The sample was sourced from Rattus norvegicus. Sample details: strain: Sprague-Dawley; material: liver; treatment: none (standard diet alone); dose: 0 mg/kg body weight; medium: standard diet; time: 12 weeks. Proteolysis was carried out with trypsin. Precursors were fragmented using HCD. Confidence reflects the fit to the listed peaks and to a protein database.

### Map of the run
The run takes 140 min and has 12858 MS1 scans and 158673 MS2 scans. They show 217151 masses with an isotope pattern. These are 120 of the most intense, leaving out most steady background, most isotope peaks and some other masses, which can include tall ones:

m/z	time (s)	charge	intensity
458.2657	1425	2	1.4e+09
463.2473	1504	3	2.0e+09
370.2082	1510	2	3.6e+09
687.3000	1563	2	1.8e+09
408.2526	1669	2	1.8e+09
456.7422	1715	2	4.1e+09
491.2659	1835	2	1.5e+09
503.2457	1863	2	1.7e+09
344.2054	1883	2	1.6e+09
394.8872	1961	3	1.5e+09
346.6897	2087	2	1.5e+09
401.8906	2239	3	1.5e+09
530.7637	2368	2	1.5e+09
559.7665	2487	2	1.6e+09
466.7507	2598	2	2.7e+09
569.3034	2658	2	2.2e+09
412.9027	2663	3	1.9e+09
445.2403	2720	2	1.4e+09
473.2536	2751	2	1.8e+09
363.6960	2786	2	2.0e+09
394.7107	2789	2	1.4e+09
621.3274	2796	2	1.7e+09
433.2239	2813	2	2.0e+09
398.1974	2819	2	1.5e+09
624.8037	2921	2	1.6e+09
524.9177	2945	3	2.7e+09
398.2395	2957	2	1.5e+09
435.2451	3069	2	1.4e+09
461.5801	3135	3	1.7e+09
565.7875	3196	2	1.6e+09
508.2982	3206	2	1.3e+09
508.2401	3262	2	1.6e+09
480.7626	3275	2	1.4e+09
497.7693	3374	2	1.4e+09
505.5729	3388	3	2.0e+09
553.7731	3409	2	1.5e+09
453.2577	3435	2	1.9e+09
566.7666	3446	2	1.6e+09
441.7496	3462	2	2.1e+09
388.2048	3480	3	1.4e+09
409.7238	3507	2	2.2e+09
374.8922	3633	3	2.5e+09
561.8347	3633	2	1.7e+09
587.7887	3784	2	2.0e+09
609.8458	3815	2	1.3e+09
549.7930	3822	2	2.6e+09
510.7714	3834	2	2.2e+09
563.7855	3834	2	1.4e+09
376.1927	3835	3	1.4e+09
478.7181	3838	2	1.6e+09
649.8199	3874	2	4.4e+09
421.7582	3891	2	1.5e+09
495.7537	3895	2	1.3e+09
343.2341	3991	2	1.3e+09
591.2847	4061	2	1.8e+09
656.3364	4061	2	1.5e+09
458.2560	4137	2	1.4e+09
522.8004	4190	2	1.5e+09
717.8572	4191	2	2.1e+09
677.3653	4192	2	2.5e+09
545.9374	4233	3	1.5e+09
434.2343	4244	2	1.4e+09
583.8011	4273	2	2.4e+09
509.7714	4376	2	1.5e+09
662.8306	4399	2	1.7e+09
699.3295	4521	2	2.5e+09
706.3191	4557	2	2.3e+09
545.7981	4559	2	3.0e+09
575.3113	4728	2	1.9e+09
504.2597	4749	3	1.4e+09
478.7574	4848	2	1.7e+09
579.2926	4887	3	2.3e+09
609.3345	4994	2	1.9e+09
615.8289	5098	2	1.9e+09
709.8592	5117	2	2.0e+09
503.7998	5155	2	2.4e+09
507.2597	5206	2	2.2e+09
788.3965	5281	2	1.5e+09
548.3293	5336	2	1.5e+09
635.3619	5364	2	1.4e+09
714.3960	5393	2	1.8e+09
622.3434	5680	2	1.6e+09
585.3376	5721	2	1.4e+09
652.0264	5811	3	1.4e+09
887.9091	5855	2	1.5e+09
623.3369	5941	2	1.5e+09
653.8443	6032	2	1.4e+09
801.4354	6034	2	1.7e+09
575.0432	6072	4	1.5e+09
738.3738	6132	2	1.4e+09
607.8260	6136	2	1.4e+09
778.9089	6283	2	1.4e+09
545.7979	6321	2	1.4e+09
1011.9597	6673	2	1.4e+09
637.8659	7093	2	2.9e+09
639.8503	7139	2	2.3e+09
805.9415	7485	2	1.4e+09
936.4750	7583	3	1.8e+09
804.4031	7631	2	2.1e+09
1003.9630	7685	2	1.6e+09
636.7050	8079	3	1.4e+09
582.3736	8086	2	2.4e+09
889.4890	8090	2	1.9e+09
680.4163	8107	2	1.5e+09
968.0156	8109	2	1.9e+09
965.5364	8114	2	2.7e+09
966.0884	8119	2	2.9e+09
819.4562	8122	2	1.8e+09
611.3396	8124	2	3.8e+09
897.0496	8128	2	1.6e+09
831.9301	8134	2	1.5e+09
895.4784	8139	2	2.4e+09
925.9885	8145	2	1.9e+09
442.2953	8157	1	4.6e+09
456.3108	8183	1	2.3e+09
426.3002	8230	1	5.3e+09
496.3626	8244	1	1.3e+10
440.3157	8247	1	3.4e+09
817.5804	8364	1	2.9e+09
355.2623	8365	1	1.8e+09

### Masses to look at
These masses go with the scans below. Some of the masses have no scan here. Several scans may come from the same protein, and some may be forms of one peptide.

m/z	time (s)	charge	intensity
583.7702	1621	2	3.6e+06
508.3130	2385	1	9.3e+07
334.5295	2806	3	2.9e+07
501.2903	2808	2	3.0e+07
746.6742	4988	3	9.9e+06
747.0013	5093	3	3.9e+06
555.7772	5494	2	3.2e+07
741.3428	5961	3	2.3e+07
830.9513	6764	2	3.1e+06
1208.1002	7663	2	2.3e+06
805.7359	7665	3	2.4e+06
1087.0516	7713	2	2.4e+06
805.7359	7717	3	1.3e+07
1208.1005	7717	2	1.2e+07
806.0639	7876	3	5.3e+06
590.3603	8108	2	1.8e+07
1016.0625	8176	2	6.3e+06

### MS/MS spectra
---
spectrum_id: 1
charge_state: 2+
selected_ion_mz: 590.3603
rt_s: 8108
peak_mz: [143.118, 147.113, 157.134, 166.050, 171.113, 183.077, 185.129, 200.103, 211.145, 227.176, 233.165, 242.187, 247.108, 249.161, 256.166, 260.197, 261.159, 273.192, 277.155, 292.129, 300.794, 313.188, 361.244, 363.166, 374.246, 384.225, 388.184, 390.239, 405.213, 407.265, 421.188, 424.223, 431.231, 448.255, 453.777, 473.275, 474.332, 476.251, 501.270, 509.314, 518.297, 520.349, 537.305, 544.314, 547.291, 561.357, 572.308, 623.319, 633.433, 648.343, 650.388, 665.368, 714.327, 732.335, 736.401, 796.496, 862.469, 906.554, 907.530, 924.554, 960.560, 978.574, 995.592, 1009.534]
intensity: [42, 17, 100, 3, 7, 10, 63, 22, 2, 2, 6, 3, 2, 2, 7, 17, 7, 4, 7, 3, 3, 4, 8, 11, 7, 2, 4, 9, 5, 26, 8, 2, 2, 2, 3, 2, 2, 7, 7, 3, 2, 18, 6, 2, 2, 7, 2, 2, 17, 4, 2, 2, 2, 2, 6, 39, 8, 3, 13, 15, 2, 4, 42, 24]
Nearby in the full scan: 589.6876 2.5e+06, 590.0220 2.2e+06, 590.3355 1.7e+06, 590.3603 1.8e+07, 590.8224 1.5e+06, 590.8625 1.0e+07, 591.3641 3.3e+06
Best candidate: ALAQYLLFLK
Confidence in the match: 99%
From: Peroxisomal membrane protein 2 (Pxmp2, Q07066)
Fragment annotation:
| m/z | ion |
|---|---|
| 147.113 | y1 |
| 157.134 | a2 |
| 185.129 | b2 |
| 200.103 | int. AQ |
| 227.176 | int. LL |
| 233.165 | int. LF-CO |
| 242.187 | y2-H2O |
| 249.161 | int. YL-CO |
| 256.166 | b3 |
| 260.197 | y2 |
| 261.159 | int. LF |
| 277.155 | int. YL |
| 292.129 | int. QY |
| 313.188 | int. LAQ |
| 363.166 | int. AQY |
| 374.246 | int. LLF |
| 384.225 | b4 |
| 390.239 | y3-NH3 |
| 405.213 | int. QYL |
| 407.265 | y3 |
| 476.251 | int. LAQY |
| 518.297 | int. QYLL |
| 520.349 | y4 |
| 537.305 | int. YLLF |
| 547.291 | b5 |
| 633.433 | y5 |
| 796.496 | y6 |
| 907.530 | y7-NH3 |
| 924.554 | y7 |
| 978.574 | y8-NH3 |
| 995.592 | y8 |

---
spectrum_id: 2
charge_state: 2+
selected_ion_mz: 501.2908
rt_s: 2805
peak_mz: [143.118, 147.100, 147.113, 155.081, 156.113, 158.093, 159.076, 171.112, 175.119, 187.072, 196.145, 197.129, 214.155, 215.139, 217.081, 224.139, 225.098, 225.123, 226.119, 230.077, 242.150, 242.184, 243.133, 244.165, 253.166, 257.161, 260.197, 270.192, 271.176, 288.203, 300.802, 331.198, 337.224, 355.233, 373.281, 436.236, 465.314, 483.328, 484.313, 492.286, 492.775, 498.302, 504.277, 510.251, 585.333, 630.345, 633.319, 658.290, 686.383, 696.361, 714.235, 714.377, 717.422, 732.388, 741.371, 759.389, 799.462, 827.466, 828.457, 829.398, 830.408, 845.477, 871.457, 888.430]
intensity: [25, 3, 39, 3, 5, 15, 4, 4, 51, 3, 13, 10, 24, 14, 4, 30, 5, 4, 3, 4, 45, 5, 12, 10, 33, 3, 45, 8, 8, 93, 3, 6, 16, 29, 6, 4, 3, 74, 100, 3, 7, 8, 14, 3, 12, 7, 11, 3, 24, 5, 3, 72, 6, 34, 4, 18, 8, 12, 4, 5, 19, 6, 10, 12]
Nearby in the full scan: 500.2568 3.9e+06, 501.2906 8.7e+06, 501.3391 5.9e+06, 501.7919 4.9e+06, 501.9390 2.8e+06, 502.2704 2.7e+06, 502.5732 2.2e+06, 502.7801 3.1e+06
Best candidate: LRVESELR
Confidence in the match: 99%
From: Peroxisomal membrane protein 2 (Pxmp2, Q07066)
Fragment annotation:
| m/z | ion |
|---|---|
| 158.093 | y1-NH3 |
| 175.119 | y1 |
| 253.166 | b2-NH3 |
| 270.192 | b2 |
| 271.176 | y2-NH3 |
| 288.203 | y2 |
| 436.236 | y7-NH3++ |
| 492.286 | precursor-H2O++ |
| 492.775 | precursor-NH3++ |
| 498.302 | b4 |
| 504.277 | y4 |
| 585.333 | b5 |
| 633.319 | y5 |
| 686.383 | a6 |
| 696.361 | b6-H2O |
| 714.377 | b6 |
| 732.388 | y6 |
| 799.462 | a7 |
| 827.466 | b7 |
| 871.457 | y7-NH3 |

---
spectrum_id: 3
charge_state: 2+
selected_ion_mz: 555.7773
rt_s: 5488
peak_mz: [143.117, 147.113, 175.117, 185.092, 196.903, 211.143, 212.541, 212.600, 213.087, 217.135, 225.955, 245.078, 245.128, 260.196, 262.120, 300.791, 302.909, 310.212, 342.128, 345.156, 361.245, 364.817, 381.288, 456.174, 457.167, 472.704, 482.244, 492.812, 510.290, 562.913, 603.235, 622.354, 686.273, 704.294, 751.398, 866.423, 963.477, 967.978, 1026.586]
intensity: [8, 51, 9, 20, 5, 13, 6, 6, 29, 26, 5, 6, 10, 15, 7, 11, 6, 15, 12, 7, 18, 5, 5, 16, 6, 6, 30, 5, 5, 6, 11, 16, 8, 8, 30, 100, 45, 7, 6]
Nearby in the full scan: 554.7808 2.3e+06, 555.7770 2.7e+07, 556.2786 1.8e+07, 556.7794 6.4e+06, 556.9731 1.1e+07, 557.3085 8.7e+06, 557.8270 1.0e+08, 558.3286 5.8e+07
Best candidate: FPDENFTLK
Confidence in the match: 99%
From: Peptidyl-prolyl cis-trans isomerase F, mitochondrial (Ppif, P29117)
Fragment annotation:
| m/z | ion |
|---|---|
| 147.113 | y1 |
| 185.092 | int. PD-CO |
| 213.087 | int. PD |
| 217.135 | a2 |
| 245.078 | int. DE |
| 245.128 | b2 |
| 260.196 | y2 |
| 262.120 | int. NF |
| 342.128 | int. PDE |
| 361.245 | y3 |
| 456.174 | int. PDEN |
| 482.244 | y8++ |
| 603.235 | b5 |
| 622.354 | y5 |
| 751.398 | y6 |
| 866.423 | y7 |
| 963.477 | y8 |

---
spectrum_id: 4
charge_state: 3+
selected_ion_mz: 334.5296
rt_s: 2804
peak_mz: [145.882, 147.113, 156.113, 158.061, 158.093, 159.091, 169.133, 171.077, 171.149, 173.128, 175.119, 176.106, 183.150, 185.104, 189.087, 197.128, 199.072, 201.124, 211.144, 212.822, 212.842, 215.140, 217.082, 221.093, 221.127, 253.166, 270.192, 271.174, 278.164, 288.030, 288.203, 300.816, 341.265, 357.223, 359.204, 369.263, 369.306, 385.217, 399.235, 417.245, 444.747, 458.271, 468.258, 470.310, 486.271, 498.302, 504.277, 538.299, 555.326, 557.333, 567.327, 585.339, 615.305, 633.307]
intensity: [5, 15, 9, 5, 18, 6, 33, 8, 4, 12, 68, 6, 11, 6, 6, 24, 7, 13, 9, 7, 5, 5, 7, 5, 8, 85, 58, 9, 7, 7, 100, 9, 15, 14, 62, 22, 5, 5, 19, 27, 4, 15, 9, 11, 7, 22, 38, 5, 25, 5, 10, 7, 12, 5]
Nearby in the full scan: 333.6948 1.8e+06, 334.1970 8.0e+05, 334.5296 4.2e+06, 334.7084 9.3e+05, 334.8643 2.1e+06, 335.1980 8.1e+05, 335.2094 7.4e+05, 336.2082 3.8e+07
The same neutral mass as scan 2, in a different charge state and at about the same time. Shared peaks include that scan's b2, b4, b5, y1, y2 and y4.
Best candidate: LRVESELR
Confidence in the match: 99%
From: Peroxisomal membrane protein 2 (Pxmp2, Q07066)
Fragment annotation:
| m/z | ion |
|---|---|
| 158.093 | y1-NH3 |
| 175.119 | y1 |
| 189.087 | int. ES-CO |
| 199.072 | int. ES-H2O |
| 217.082 | int. ES |
| 253.166 | b2-NH3 |
| 270.192 | b2 |
| 271.174 | y2-NH3 |
| 288.203 | y2 |
| 341.265 | a3 |
| 369.263 | b3 |
| 385.217 | int. RVE |
| 399.235 | y3-H2O |
| 417.245 | y3 |
| 444.747 | y7++ |
| 470.310 | a4 |
| 486.271 | y4-H2O |
| 498.302 | b4 |
| 504.277 | y4 |
| 567.327 | b5-H2O |
| 585.339 | b5 |
| 615.305 | y5-H2O |

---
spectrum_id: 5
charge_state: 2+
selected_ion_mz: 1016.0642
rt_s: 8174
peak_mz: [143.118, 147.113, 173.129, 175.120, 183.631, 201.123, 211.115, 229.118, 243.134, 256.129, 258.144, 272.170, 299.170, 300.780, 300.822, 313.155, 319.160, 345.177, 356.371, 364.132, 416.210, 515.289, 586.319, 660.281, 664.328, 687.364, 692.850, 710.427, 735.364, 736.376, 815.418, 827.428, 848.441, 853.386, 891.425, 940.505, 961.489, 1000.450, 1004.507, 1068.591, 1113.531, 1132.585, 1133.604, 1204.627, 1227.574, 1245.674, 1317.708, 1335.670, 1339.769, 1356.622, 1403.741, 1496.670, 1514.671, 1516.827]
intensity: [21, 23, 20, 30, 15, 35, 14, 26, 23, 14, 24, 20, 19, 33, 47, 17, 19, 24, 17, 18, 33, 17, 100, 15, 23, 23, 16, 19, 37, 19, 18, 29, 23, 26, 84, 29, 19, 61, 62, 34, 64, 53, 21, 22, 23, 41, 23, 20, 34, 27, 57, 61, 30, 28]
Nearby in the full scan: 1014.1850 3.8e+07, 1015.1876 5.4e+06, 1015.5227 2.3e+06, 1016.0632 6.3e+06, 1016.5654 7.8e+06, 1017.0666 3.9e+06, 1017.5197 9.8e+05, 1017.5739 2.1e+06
Best candidate: AVSSGILSALGNLLAQM[+15.9949]IEK
Confidence in the match: 99%
From: Peroxisomal membrane protein 2 (Pxmp2, Q07066)
Fragment annotation:
| m/z | ion |
|---|---|
| 143.118 | a2 |
| 147.113 | y1 |
| 258.144 | b3 |
| 345.177 | b4 |
| 515.289 | b6 |
| 664.328 | y5 |
| 735.364 | y6 |
| 848.441 | y7 |
| 1068.591 | y10-CH4SO |
| 1132.585 | y10 |
| 1245.674 | y11 |
| 1403.741 | y13 |
| 1516.827 | y14 |

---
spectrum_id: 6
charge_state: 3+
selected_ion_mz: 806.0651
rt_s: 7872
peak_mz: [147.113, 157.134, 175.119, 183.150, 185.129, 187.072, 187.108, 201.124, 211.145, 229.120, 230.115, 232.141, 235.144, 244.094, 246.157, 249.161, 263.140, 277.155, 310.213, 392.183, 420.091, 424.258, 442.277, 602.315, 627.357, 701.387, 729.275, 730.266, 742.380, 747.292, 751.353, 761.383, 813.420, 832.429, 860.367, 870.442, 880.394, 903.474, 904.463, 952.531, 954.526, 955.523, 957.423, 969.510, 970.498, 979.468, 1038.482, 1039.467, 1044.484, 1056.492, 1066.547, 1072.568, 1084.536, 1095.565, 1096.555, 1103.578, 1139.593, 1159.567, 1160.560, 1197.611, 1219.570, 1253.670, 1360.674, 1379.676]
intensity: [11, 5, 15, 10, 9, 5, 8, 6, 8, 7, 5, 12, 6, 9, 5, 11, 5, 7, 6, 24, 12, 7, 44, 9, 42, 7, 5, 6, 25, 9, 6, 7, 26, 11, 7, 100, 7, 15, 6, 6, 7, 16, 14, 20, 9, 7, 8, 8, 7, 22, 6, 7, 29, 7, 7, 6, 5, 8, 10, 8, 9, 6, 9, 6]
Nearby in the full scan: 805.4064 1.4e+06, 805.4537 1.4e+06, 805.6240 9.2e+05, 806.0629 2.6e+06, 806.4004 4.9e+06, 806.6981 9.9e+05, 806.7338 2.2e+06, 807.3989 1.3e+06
Best candidate: GAN[+0.9840]SSSQNPLVYLDVGADGQPLGR
Confidence in the match: 80%
Next best: GANSSSQN[+0.9840]PLVYLDVGADGQPLGR (confidence 10%)
From: Peptidyl-prolyl cis-trans isomerase F, mitochondrial (Ppif, P29117)
Fragment annotation (first sequence):
| m/z | ion |
|---|---|
| 175.119 | y1 |
| 183.150 | int. PL-CO |
| 187.072 | int. AN[+0.9840] |
| 201.124 | int. LD-CO |
| 211.145 | int. PL |
| 229.120 | int. LD |
| 232.141 | y2 |
| 235.144 | int. VY-CO |
| 244.094 | b3 |
| 263.140 | int. VY |
| 277.155 | y5-NH3++ |
| 310.213 | int. PLV |
| 392.183 | int. YLD |
| 424.258 | int. NPLV |
| 442.277 | y4 |
| 627.357 | y6 |
| 701.387 | int. PLVYLD |
| 729.275 | b8-H2O |
| 730.266 | b8-NH3 |
| 742.380 | y7 |
| 747.292 | b8 |
| 813.420 | y8 |
| 870.442 | y9 |
| 957.423 | b10 |
| 969.510 | y10 |
| 1038.482 | b11-H2O |
| 1039.467 | b11-NH3 |
| 1056.492 | b11 |
| 1084.536 | y11 |
| 1197.611 | y12 |
| 1219.570 | b12 |
| 1360.674 | y13 |

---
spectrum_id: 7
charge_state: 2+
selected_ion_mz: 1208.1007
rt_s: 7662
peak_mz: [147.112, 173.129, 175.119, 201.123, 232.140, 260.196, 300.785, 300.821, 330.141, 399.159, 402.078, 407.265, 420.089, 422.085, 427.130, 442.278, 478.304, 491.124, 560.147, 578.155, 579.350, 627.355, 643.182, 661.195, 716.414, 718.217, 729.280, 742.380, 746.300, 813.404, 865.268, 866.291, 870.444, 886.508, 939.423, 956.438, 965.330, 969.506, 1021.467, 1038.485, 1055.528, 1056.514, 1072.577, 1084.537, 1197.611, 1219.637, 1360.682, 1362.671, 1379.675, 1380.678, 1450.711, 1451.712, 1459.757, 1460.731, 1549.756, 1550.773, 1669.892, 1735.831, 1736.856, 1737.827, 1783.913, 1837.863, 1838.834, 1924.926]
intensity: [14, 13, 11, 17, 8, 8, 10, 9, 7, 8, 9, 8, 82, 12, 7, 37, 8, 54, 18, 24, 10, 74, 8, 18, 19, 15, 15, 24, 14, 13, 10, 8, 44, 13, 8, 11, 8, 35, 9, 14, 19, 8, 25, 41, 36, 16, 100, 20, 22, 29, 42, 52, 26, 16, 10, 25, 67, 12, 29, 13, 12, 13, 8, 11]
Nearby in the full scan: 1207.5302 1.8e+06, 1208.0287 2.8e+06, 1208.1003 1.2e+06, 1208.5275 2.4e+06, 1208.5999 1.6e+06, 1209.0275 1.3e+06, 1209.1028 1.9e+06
Best candidate: GANSSSQNPLVYLDVGADGQPLGR
Confidence in the match: 99%
From: Peptidyl-prolyl cis-trans isomerase F, mitochondrial (Ppif, P29117)
Fragment annotation:
| m/z | ion |
|---|---|
| 175.119 | y1 |
| 232.140 | y2 |
| 330.141 | b4 |
| 399.159 | b5-H2O |
| 442.278 | y4 |
| 627.355 | y6 |
| 729.280 | b8-NH3 |
| 742.380 | y7 |
| 746.300 | b8 |
| 870.444 | y9 |
| 939.423 | b10-NH3 |
| 956.438 | b10 |
| 969.506 | y10 |
| 1038.485 | b11-NH3 |
| 1055.528 | b11 |
| 1084.537 | y11 |
| 1197.611 | y12 |
| 1360.682 | y13 |
| 1459.757 | y14 |
| 1669.892 | y16 |
| 1783.913 | y17 |

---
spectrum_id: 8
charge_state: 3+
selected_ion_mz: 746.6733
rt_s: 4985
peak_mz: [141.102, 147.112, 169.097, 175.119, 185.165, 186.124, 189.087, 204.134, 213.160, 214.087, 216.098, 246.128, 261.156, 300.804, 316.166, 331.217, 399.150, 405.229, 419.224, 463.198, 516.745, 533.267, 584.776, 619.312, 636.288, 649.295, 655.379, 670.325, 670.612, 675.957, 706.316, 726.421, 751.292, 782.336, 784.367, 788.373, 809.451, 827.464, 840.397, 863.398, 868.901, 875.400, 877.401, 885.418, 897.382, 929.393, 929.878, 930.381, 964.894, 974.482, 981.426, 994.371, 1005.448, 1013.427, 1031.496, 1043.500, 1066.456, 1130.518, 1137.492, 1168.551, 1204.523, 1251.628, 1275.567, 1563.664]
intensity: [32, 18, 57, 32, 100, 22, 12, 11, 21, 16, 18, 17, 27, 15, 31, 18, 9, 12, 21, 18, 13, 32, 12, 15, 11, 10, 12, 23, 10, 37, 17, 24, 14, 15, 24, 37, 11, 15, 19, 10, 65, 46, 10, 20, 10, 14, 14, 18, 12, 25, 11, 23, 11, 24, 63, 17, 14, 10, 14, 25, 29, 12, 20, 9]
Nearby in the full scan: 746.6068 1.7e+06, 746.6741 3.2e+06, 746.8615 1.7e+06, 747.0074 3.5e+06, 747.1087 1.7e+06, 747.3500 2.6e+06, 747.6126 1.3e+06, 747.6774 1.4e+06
Best candidate: VIPAFM[+15.9949]C[+57.0215]QAGDFTNHNGTGGK
Confidence in the match: 99%
From: Peptidyl-prolyl cis-trans isomerase F, mitochondrial (Ppif, P29117)
Fragment annotation:
| m/z | ion |
|---|---|
| 147.112 | y1 |
| 185.165 | a2 |
| 186.124 | y2-H2O |
| 204.134 | y2 |
| 213.160 | b2 |
| 216.098 | int. GTG |
| 261.156 | y3 |
| 316.166 | int. PAF |
| 419.224 | y5 |
| 463.198 | int. PAFM[+15.9949] |
| 516.745 | y10++ |
| 533.267 | y6 |
| 670.325 | y7 |
| 675.957 | y19+++ |
| 751.292 | int. PAFM[+15.9949]C[+57.0215]Q |
| 782.336 | y15++ |
| 784.367 | y8 |
| 885.418 | y9 |
| 897.382 | y17-CH4SO++ |
| 929.393 | y17++ |
| 930.381 | b17-NH3++ |
| 964.894 | y18++ |
| 981.426 | y19-CH4SO++ |
| 1013.427 | y19++ |
| 1204.523 | y12 |
| 1275.567 | y13 |
| 1563.664 | y15 |
Another precursor seems to contribute: TSGKPIAATM[+15.9949]C[+57.0215]IGPEGDLHGVSPGEC[+57.0215]AVR, charge 4, m/z 746.61; its peaks: y1 175.119, b2 189.087, b7 655.379, y7 788.373, b9 827.464, y8 875.400, y10 1031.496, y11 1168.551

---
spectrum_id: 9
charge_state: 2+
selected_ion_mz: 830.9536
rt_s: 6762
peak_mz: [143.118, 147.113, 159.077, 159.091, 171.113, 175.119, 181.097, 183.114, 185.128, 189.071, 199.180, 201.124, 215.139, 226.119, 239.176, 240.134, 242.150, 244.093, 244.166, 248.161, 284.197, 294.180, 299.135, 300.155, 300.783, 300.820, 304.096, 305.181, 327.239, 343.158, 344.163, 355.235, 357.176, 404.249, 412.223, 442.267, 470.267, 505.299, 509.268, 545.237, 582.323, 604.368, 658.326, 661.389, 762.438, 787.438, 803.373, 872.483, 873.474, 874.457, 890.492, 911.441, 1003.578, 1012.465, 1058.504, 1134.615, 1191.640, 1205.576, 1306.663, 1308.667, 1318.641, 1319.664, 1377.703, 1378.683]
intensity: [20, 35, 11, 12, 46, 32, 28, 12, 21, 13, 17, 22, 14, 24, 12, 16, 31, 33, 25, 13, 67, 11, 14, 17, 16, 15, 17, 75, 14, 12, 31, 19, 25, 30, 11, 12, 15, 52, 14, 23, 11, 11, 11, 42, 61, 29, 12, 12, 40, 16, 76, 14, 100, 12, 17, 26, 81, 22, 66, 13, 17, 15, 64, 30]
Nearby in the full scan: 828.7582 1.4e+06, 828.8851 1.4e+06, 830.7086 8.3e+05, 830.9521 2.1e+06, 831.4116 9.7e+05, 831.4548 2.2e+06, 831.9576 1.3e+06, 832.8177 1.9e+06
Best candidate: LGIADGMLQTGVTVGTK
Confidence in the match: 99%
From: Reticulon 4 interacting protein 1 (Rtn4ip1, A0ABK0LH61)
Fragment annotation:
| m/z | ion |
|---|---|
| 143.118 | a2 |
| 147.113 | y1 |
| 159.077 | int. TG |
| 171.113 | b2 |
| 183.114 | int. VT-H2O |
| 185.128 | int. IA |
| 189.071 | int. GM |
| 201.124 | int. VT |
| 242.150 | int. LQ |
| 244.093 | int. ADG |
| 248.161 | y2 |
| 284.197 | b3 |
| 300.155 | int. IAD |
| 304.096 | int. DGM |
| 305.181 | y3 |
| 327.239 | a4 |
| 355.235 | b4 |
| 357.176 | int. GIAD |
| 404.249 | y4 |
| 442.267 | a5 |
| 470.267 | b5 |
| 505.299 | y5 |
| 509.268 | b6-H2O |
| 604.368 | y6 |
| 658.326 | b7 |
| 661.389 | y7 |
| 762.438 | y8 |
| 872.483 | y9-H2O |
| 873.474 | y9-NH3 |
| 890.492 | y9 |
| 1003.578 | y10 |
| 1134.615 | y11 |
| 1191.640 | y12 |
| 1306.663 | y13 |
| 1377.703 | y14 |

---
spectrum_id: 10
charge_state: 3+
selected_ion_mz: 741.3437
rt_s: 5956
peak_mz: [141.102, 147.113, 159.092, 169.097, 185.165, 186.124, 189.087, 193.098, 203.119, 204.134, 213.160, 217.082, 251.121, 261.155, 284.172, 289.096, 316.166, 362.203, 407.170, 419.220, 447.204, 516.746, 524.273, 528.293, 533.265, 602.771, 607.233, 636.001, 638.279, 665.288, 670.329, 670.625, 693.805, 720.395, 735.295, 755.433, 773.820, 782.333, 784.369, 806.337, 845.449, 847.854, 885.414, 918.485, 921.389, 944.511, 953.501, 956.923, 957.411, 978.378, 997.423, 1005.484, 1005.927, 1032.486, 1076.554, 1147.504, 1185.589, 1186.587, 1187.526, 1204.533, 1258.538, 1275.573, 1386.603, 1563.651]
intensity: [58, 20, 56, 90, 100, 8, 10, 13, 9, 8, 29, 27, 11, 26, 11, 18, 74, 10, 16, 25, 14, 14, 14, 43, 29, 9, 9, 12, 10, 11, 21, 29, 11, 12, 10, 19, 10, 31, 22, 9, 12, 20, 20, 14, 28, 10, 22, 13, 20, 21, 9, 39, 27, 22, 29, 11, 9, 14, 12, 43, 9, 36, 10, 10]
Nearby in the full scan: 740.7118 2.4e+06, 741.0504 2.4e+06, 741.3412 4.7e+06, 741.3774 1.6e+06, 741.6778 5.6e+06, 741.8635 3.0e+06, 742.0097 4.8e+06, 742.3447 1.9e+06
Relative to scan 8, the neutral mass is about 15.99 Da lighter. The peaks in common include that scan's y7, y8, y9, y10++, y12, y13, y15 and y15++. Moved by the same mass, divided by the ion's charge: that scan's y17++ to 921.389, y19+++ to 670.625.
Best candidate: VIPAFMC[+57.0215]QAGDFTNHNGTGGK
Confidence in the match: 99%
From: Peptidyl-prolyl cis-trans isomerase F, mitochondrial (Ppif, P29117)
Fragment annotation:
| m/z | ion |
|---|---|
| 141.102 | int. PA-CO |
| 147.113 | y1 |
| 169.097 | int. PA |
| 185.165 | a2 |
| 186.124 | y2-H2O |
| 204.134 | y2 |
| 213.160 | b2 |
| 261.155 | y3 |
| 289.096 | int. C[+57.0215]Q |
| 316.166 | int. PAF |
| 362.203 | y4 |
| 419.220 | y5 |
| 447.204 | int. PAFM |
| 516.746 | y10++ |
| 533.265 | y6 |
| 602.771 | y12++ |
| 607.233 | int. PAFMC[+57.0215] |
| 670.329 | y7 |
| 670.625 | y19+++ |
| 693.805 | y14-NH3++ |
| 735.295 | int. PAFMC[+57.0215]Q |
| 773.820 | y15-NH3++ |
| 782.333 | y15++ |
| 784.369 | y8 |
| 847.854 | y16++ |
| 885.414 | y9 |
| 921.389 | y17++ |
| 1032.486 | y10 |
| 1147.504 | y11 |
| 1204.533 | y12 |
| 1258.538 | y13-NH3 |
| 1275.573 | y13 |
| 1386.603 | y14-NH3 |
| 1563.651 | y15 |
Another precursor seems to contribute: GYWASYNIPFHK, charge 2, m/z 741.86; its peaks: y2 284.172, b3 407.170, y4 528.293, y7 918.485, y9 1076.554

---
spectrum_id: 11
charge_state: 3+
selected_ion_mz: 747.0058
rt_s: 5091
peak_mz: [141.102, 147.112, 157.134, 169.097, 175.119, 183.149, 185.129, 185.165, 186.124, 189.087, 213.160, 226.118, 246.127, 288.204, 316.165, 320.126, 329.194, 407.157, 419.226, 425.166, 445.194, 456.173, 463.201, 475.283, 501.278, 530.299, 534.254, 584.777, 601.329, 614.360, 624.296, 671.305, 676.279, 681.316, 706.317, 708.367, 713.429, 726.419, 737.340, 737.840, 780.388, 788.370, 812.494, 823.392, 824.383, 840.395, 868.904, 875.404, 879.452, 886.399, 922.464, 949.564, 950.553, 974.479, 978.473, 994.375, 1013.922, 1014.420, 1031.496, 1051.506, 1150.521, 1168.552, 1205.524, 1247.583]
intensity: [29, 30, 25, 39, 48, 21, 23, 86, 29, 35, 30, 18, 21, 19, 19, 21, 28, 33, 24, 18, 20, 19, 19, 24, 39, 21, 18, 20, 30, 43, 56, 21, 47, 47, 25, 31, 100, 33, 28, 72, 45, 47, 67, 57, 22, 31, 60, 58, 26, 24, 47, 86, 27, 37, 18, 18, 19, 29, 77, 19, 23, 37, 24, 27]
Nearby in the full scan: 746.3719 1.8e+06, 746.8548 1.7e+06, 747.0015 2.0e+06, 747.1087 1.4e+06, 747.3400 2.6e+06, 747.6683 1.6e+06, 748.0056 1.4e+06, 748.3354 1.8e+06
Relative to scan 8, the neutral mass is about 1.00 Da heavier. Shared peaks include that scan's b2, y1 and y5. Moved by the same mass, divided by the ion's charge: that scan's y6 to 534.254, y9 to 886.399, y12 to 1205.524, y19++ to 1013.922.
Best candidate: VIPAFM[+15.9949]C[+57.0215]QAGDFTNHN[+0.9840]GTGGK
Confidence in the match: 80%
From: Peptidyl-prolyl cis-trans isomerase F, mitochondrial (Ppif, P29117), if the peptide is right
Fragment annotation:
| m/z | ion |
|---|---|
| 147.112 | y1 |
| 185.165 | a2 |
| 186.124 | y2-H2O |
| 213.160 | b2 |
| 419.226 | y5 |
| 534.254 | y6 |
| 671.305 | y7 |
| 886.399 | y9 |
| 1013.922 | y19++ |
| 1014.420 | y19++ M+1 |
| 1205.524 | y12 |

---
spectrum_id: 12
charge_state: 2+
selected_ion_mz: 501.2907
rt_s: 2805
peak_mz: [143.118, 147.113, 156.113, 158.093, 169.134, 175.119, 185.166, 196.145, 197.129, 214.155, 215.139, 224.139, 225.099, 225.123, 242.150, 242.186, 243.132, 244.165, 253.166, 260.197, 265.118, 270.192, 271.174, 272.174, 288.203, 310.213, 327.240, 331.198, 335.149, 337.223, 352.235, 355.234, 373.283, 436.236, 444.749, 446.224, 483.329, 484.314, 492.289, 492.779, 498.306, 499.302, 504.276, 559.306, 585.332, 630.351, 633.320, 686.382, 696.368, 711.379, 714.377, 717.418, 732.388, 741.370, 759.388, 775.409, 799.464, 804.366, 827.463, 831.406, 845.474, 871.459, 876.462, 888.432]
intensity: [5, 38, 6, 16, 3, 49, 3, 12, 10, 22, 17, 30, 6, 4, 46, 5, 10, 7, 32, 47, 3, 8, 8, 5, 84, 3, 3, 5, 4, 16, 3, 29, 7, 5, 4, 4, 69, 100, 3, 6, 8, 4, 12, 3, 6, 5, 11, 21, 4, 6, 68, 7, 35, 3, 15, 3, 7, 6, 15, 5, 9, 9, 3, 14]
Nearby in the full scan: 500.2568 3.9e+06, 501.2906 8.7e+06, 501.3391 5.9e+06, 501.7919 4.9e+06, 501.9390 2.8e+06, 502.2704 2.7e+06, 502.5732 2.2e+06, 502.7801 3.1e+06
Same neutral mass as scan 4, at another charge and at about the same time. Recurring here: that scan's b2, b4, b5, y1, y2, y4 and y7++.
Best candidate: LRVESELR
Confidence in the match: 99%
From: Peroxisomal membrane protein 2 (Pxmp2, Q07066)
Fragment annotation:
| m/z | ion |
|---|---|
| 158.093 | y1-NH3 |
| 175.119 | y1 |
| 253.166 | b2-NH3 |
| 270.192 | b2 |
| 271.174 | y2-NH3 |
| 288.203 | y2 |
| 352.235 | b3-NH3 |
| 436.236 | y7-NH3++ |
| 444.749 | y7++ |
| 492.289 | precursor-H2O++ |
| 492.779 | precursor-NH3++ |
| 498.306 | b4 |
| 504.276 | y4 |
| 585.332 | b5 |
| 633.320 | y5 |
| 686.382 | a6 |
| 696.368 | b6-H2O |
| 714.377 | b6 |
| 732.388 | y6 |
| 799.464 | a7 |
| 827.463 | b7 |
| 871.459 | y7-NH3 |

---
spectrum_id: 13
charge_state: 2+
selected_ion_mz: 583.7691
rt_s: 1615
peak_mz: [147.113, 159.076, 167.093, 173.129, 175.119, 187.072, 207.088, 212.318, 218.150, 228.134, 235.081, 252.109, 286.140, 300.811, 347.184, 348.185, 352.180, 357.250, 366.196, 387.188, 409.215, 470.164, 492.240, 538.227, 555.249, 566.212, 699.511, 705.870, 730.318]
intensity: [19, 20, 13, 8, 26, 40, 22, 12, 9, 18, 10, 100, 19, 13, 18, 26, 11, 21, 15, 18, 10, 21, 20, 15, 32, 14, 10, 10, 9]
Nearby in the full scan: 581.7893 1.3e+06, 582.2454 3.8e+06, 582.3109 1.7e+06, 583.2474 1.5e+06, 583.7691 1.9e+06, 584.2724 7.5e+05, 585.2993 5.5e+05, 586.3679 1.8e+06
Best candidate: no confident match

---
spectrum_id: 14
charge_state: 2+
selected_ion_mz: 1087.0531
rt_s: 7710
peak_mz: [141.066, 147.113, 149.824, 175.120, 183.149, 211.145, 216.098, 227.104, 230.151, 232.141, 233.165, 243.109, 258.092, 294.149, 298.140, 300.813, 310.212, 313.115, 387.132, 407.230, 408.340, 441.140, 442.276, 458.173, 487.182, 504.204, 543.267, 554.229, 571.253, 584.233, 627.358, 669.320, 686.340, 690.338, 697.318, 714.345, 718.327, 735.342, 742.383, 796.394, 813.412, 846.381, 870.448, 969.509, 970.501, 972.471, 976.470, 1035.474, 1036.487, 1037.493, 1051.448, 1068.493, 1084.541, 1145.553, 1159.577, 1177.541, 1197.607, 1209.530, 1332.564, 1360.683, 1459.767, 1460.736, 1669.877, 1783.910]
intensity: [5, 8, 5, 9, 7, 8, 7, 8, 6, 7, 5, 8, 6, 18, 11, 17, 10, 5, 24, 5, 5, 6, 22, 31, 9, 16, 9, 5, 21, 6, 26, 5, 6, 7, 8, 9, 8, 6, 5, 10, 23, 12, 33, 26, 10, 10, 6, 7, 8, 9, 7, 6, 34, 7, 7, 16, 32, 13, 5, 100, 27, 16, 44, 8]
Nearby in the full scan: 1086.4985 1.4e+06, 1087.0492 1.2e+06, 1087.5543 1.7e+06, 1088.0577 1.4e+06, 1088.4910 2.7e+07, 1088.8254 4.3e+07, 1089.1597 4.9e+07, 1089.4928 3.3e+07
Compared with scan 7, the neutral mass is about 242.10 Da lighter. The peaks in common include that scan's y7, y9, y10, y11, y12, y14, y16 and y17. Shifted by that mass: that scan's b8 to 504.204 (b5 here), b10 to 714.345 (b7 here).
Best candidate: SSSQNPLVYLDVGADGQPLGR
Confidence in the match: 99%
From: Peptidyl-prolyl cis-trans isomerase F, mitochondrial (Ppif, P29117)
Fragment annotation:
| m/z | ion |
|---|---|
| 175.120 | y1 |
| 183.149 | int. PL-CO |
| 211.145 | int. PL |
| 216.098 | int. SQ |
| 232.141 | y2 |
| 243.109 | int. QN |
| 310.212 | int. PLV |
| 442.276 | y4 |
| 487.182 | b5-NH3 |
| 504.204 | b5 |
| 584.233 | b6-NH3 |
| 627.358 | y6 |
| 697.318 | b7-NH3 |
| 714.345 | b7 |
| 742.383 | y7 |
| 796.394 | b8-NH3 |
| 813.412 | b8 |
| 870.448 | y9 |
| 969.509 | y10 |
| 976.470 | b9 |
| 1084.541 | y11 |
| 1197.607 | y12 |
| 1360.683 | b13 |
| 1459.767 | y14 |
| 1669.877 | y16 |
| 1783.910 | y17 |

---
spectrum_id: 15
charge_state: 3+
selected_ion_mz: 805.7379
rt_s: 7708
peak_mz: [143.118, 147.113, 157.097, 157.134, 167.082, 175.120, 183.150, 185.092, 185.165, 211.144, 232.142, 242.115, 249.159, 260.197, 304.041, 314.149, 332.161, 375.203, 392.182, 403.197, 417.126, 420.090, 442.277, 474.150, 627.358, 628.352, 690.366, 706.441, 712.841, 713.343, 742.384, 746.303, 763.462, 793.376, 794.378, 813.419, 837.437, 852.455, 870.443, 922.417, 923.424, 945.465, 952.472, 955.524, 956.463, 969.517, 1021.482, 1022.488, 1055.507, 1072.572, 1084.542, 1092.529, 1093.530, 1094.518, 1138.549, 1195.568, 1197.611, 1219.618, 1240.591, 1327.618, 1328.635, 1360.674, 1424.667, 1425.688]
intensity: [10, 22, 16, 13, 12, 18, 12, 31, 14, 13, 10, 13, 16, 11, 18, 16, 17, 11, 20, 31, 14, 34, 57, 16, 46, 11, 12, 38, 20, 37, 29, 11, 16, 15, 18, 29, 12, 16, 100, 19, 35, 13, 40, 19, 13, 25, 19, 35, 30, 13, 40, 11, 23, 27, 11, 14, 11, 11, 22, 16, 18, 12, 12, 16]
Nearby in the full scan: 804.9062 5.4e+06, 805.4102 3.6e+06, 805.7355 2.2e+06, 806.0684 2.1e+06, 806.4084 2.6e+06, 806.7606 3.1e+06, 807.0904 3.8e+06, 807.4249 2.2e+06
The same neutral mass as scan 7, in a different charge state. Recurring here: scan 7's y4, y6, y7, y9, y10, y11, y12 and y13.
Best candidate: GANSSSQNPLVYLDVGADGQPLGR
Confidence in the match: 99%
From: Peptidyl-prolyl cis-trans isomerase F, mitochondrial (Ppif, P29117)
Fragment annotation:
| m/z | ion |
|---|---|
| 175.120 | y1 |
| 232.142 | y2 |
| 392.182 | int. YLD |
| 442.277 | y4 |
| 627.358 | y6 |
| 742.384 | y7 |
| 746.303 | b8 |
| 813.419 | y8 |
| 870.443 | y9 |
| 952.472 | y10-NH3 |
| 969.517 | y10 |
| 1055.507 | b11 |
| 1084.542 | y11 |
| 1197.611 | y12 |
| 1360.674 | y13 |
Another precursor seems to contribute: IAPSFAVESMEDALK, charge 2, m/z 804.40; its peaks: y1 147.113, y2 260.197, y7 793.376, y8 922.417, y9 1021.482, y10 1092.529

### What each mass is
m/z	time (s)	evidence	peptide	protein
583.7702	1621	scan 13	unassigned	-
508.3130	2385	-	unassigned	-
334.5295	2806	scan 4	LRVESELR	Pxmp2
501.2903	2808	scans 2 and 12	LRVESELR	Pxmp2
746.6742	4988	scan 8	VIPAFM[+15.9949]C[+57.0215]QAGDFTNHNGTGGK	Ppif
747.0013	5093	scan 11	VIPAFM[+15.9949]C[+57.0215]QAGDFTNHN[+0.9840]GTGGK (uncertain)	Ppif, if the peptide is right
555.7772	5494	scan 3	FPDENFTLK	Ppif
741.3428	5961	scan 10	VIPAFMC[+57.0215]QAGDFTNHNGTGGK	Ppif
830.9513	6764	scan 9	LGIADGMLQTGVTVGTK	Rtn4ip1
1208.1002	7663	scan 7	GANSSSQNPLVYLDVGADGQPLGR	Ppif
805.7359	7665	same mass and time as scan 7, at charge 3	GANSSSQNPLVYLDVGADGQPLGR	Ppif
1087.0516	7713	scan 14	SSSQNPLVYLDVGADGQPLGR	Ppif
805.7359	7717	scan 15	GANSSSQNPLVYLDVGADGQPLGR	Ppif
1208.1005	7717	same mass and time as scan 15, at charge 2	GANSSSQNPLVYLDVGADGQPLGR	Ppif
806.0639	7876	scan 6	GAN[+0.9840]SSSQNPLVYLDVGADGQPLGR (site uncertain)	Ppif
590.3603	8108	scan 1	ALAQYLLFLK	Pxmp2
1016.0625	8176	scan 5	AVSSGILSALGNLLAQM[+15.9949]IEK	Pxmp2

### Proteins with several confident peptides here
- Scans 1, 2, 4, 5 and 12: 3 peptides of Peroxisomal membrane protein 2 (Pxmp2, Q07066). These scans cover residues 8-15, 21-30 and 38-57 of its 194 residues.
- Scans 3, 6, 7, 8, 10, 14 and 15: 4 peptides of Peptidyl-prolyl cis-trans isomerase F, mitochondrial (Ppif, P29117). These scans cover residues 37-60, 97-117 and 124-132 of its 206 residues. Scan 11 may belong here too.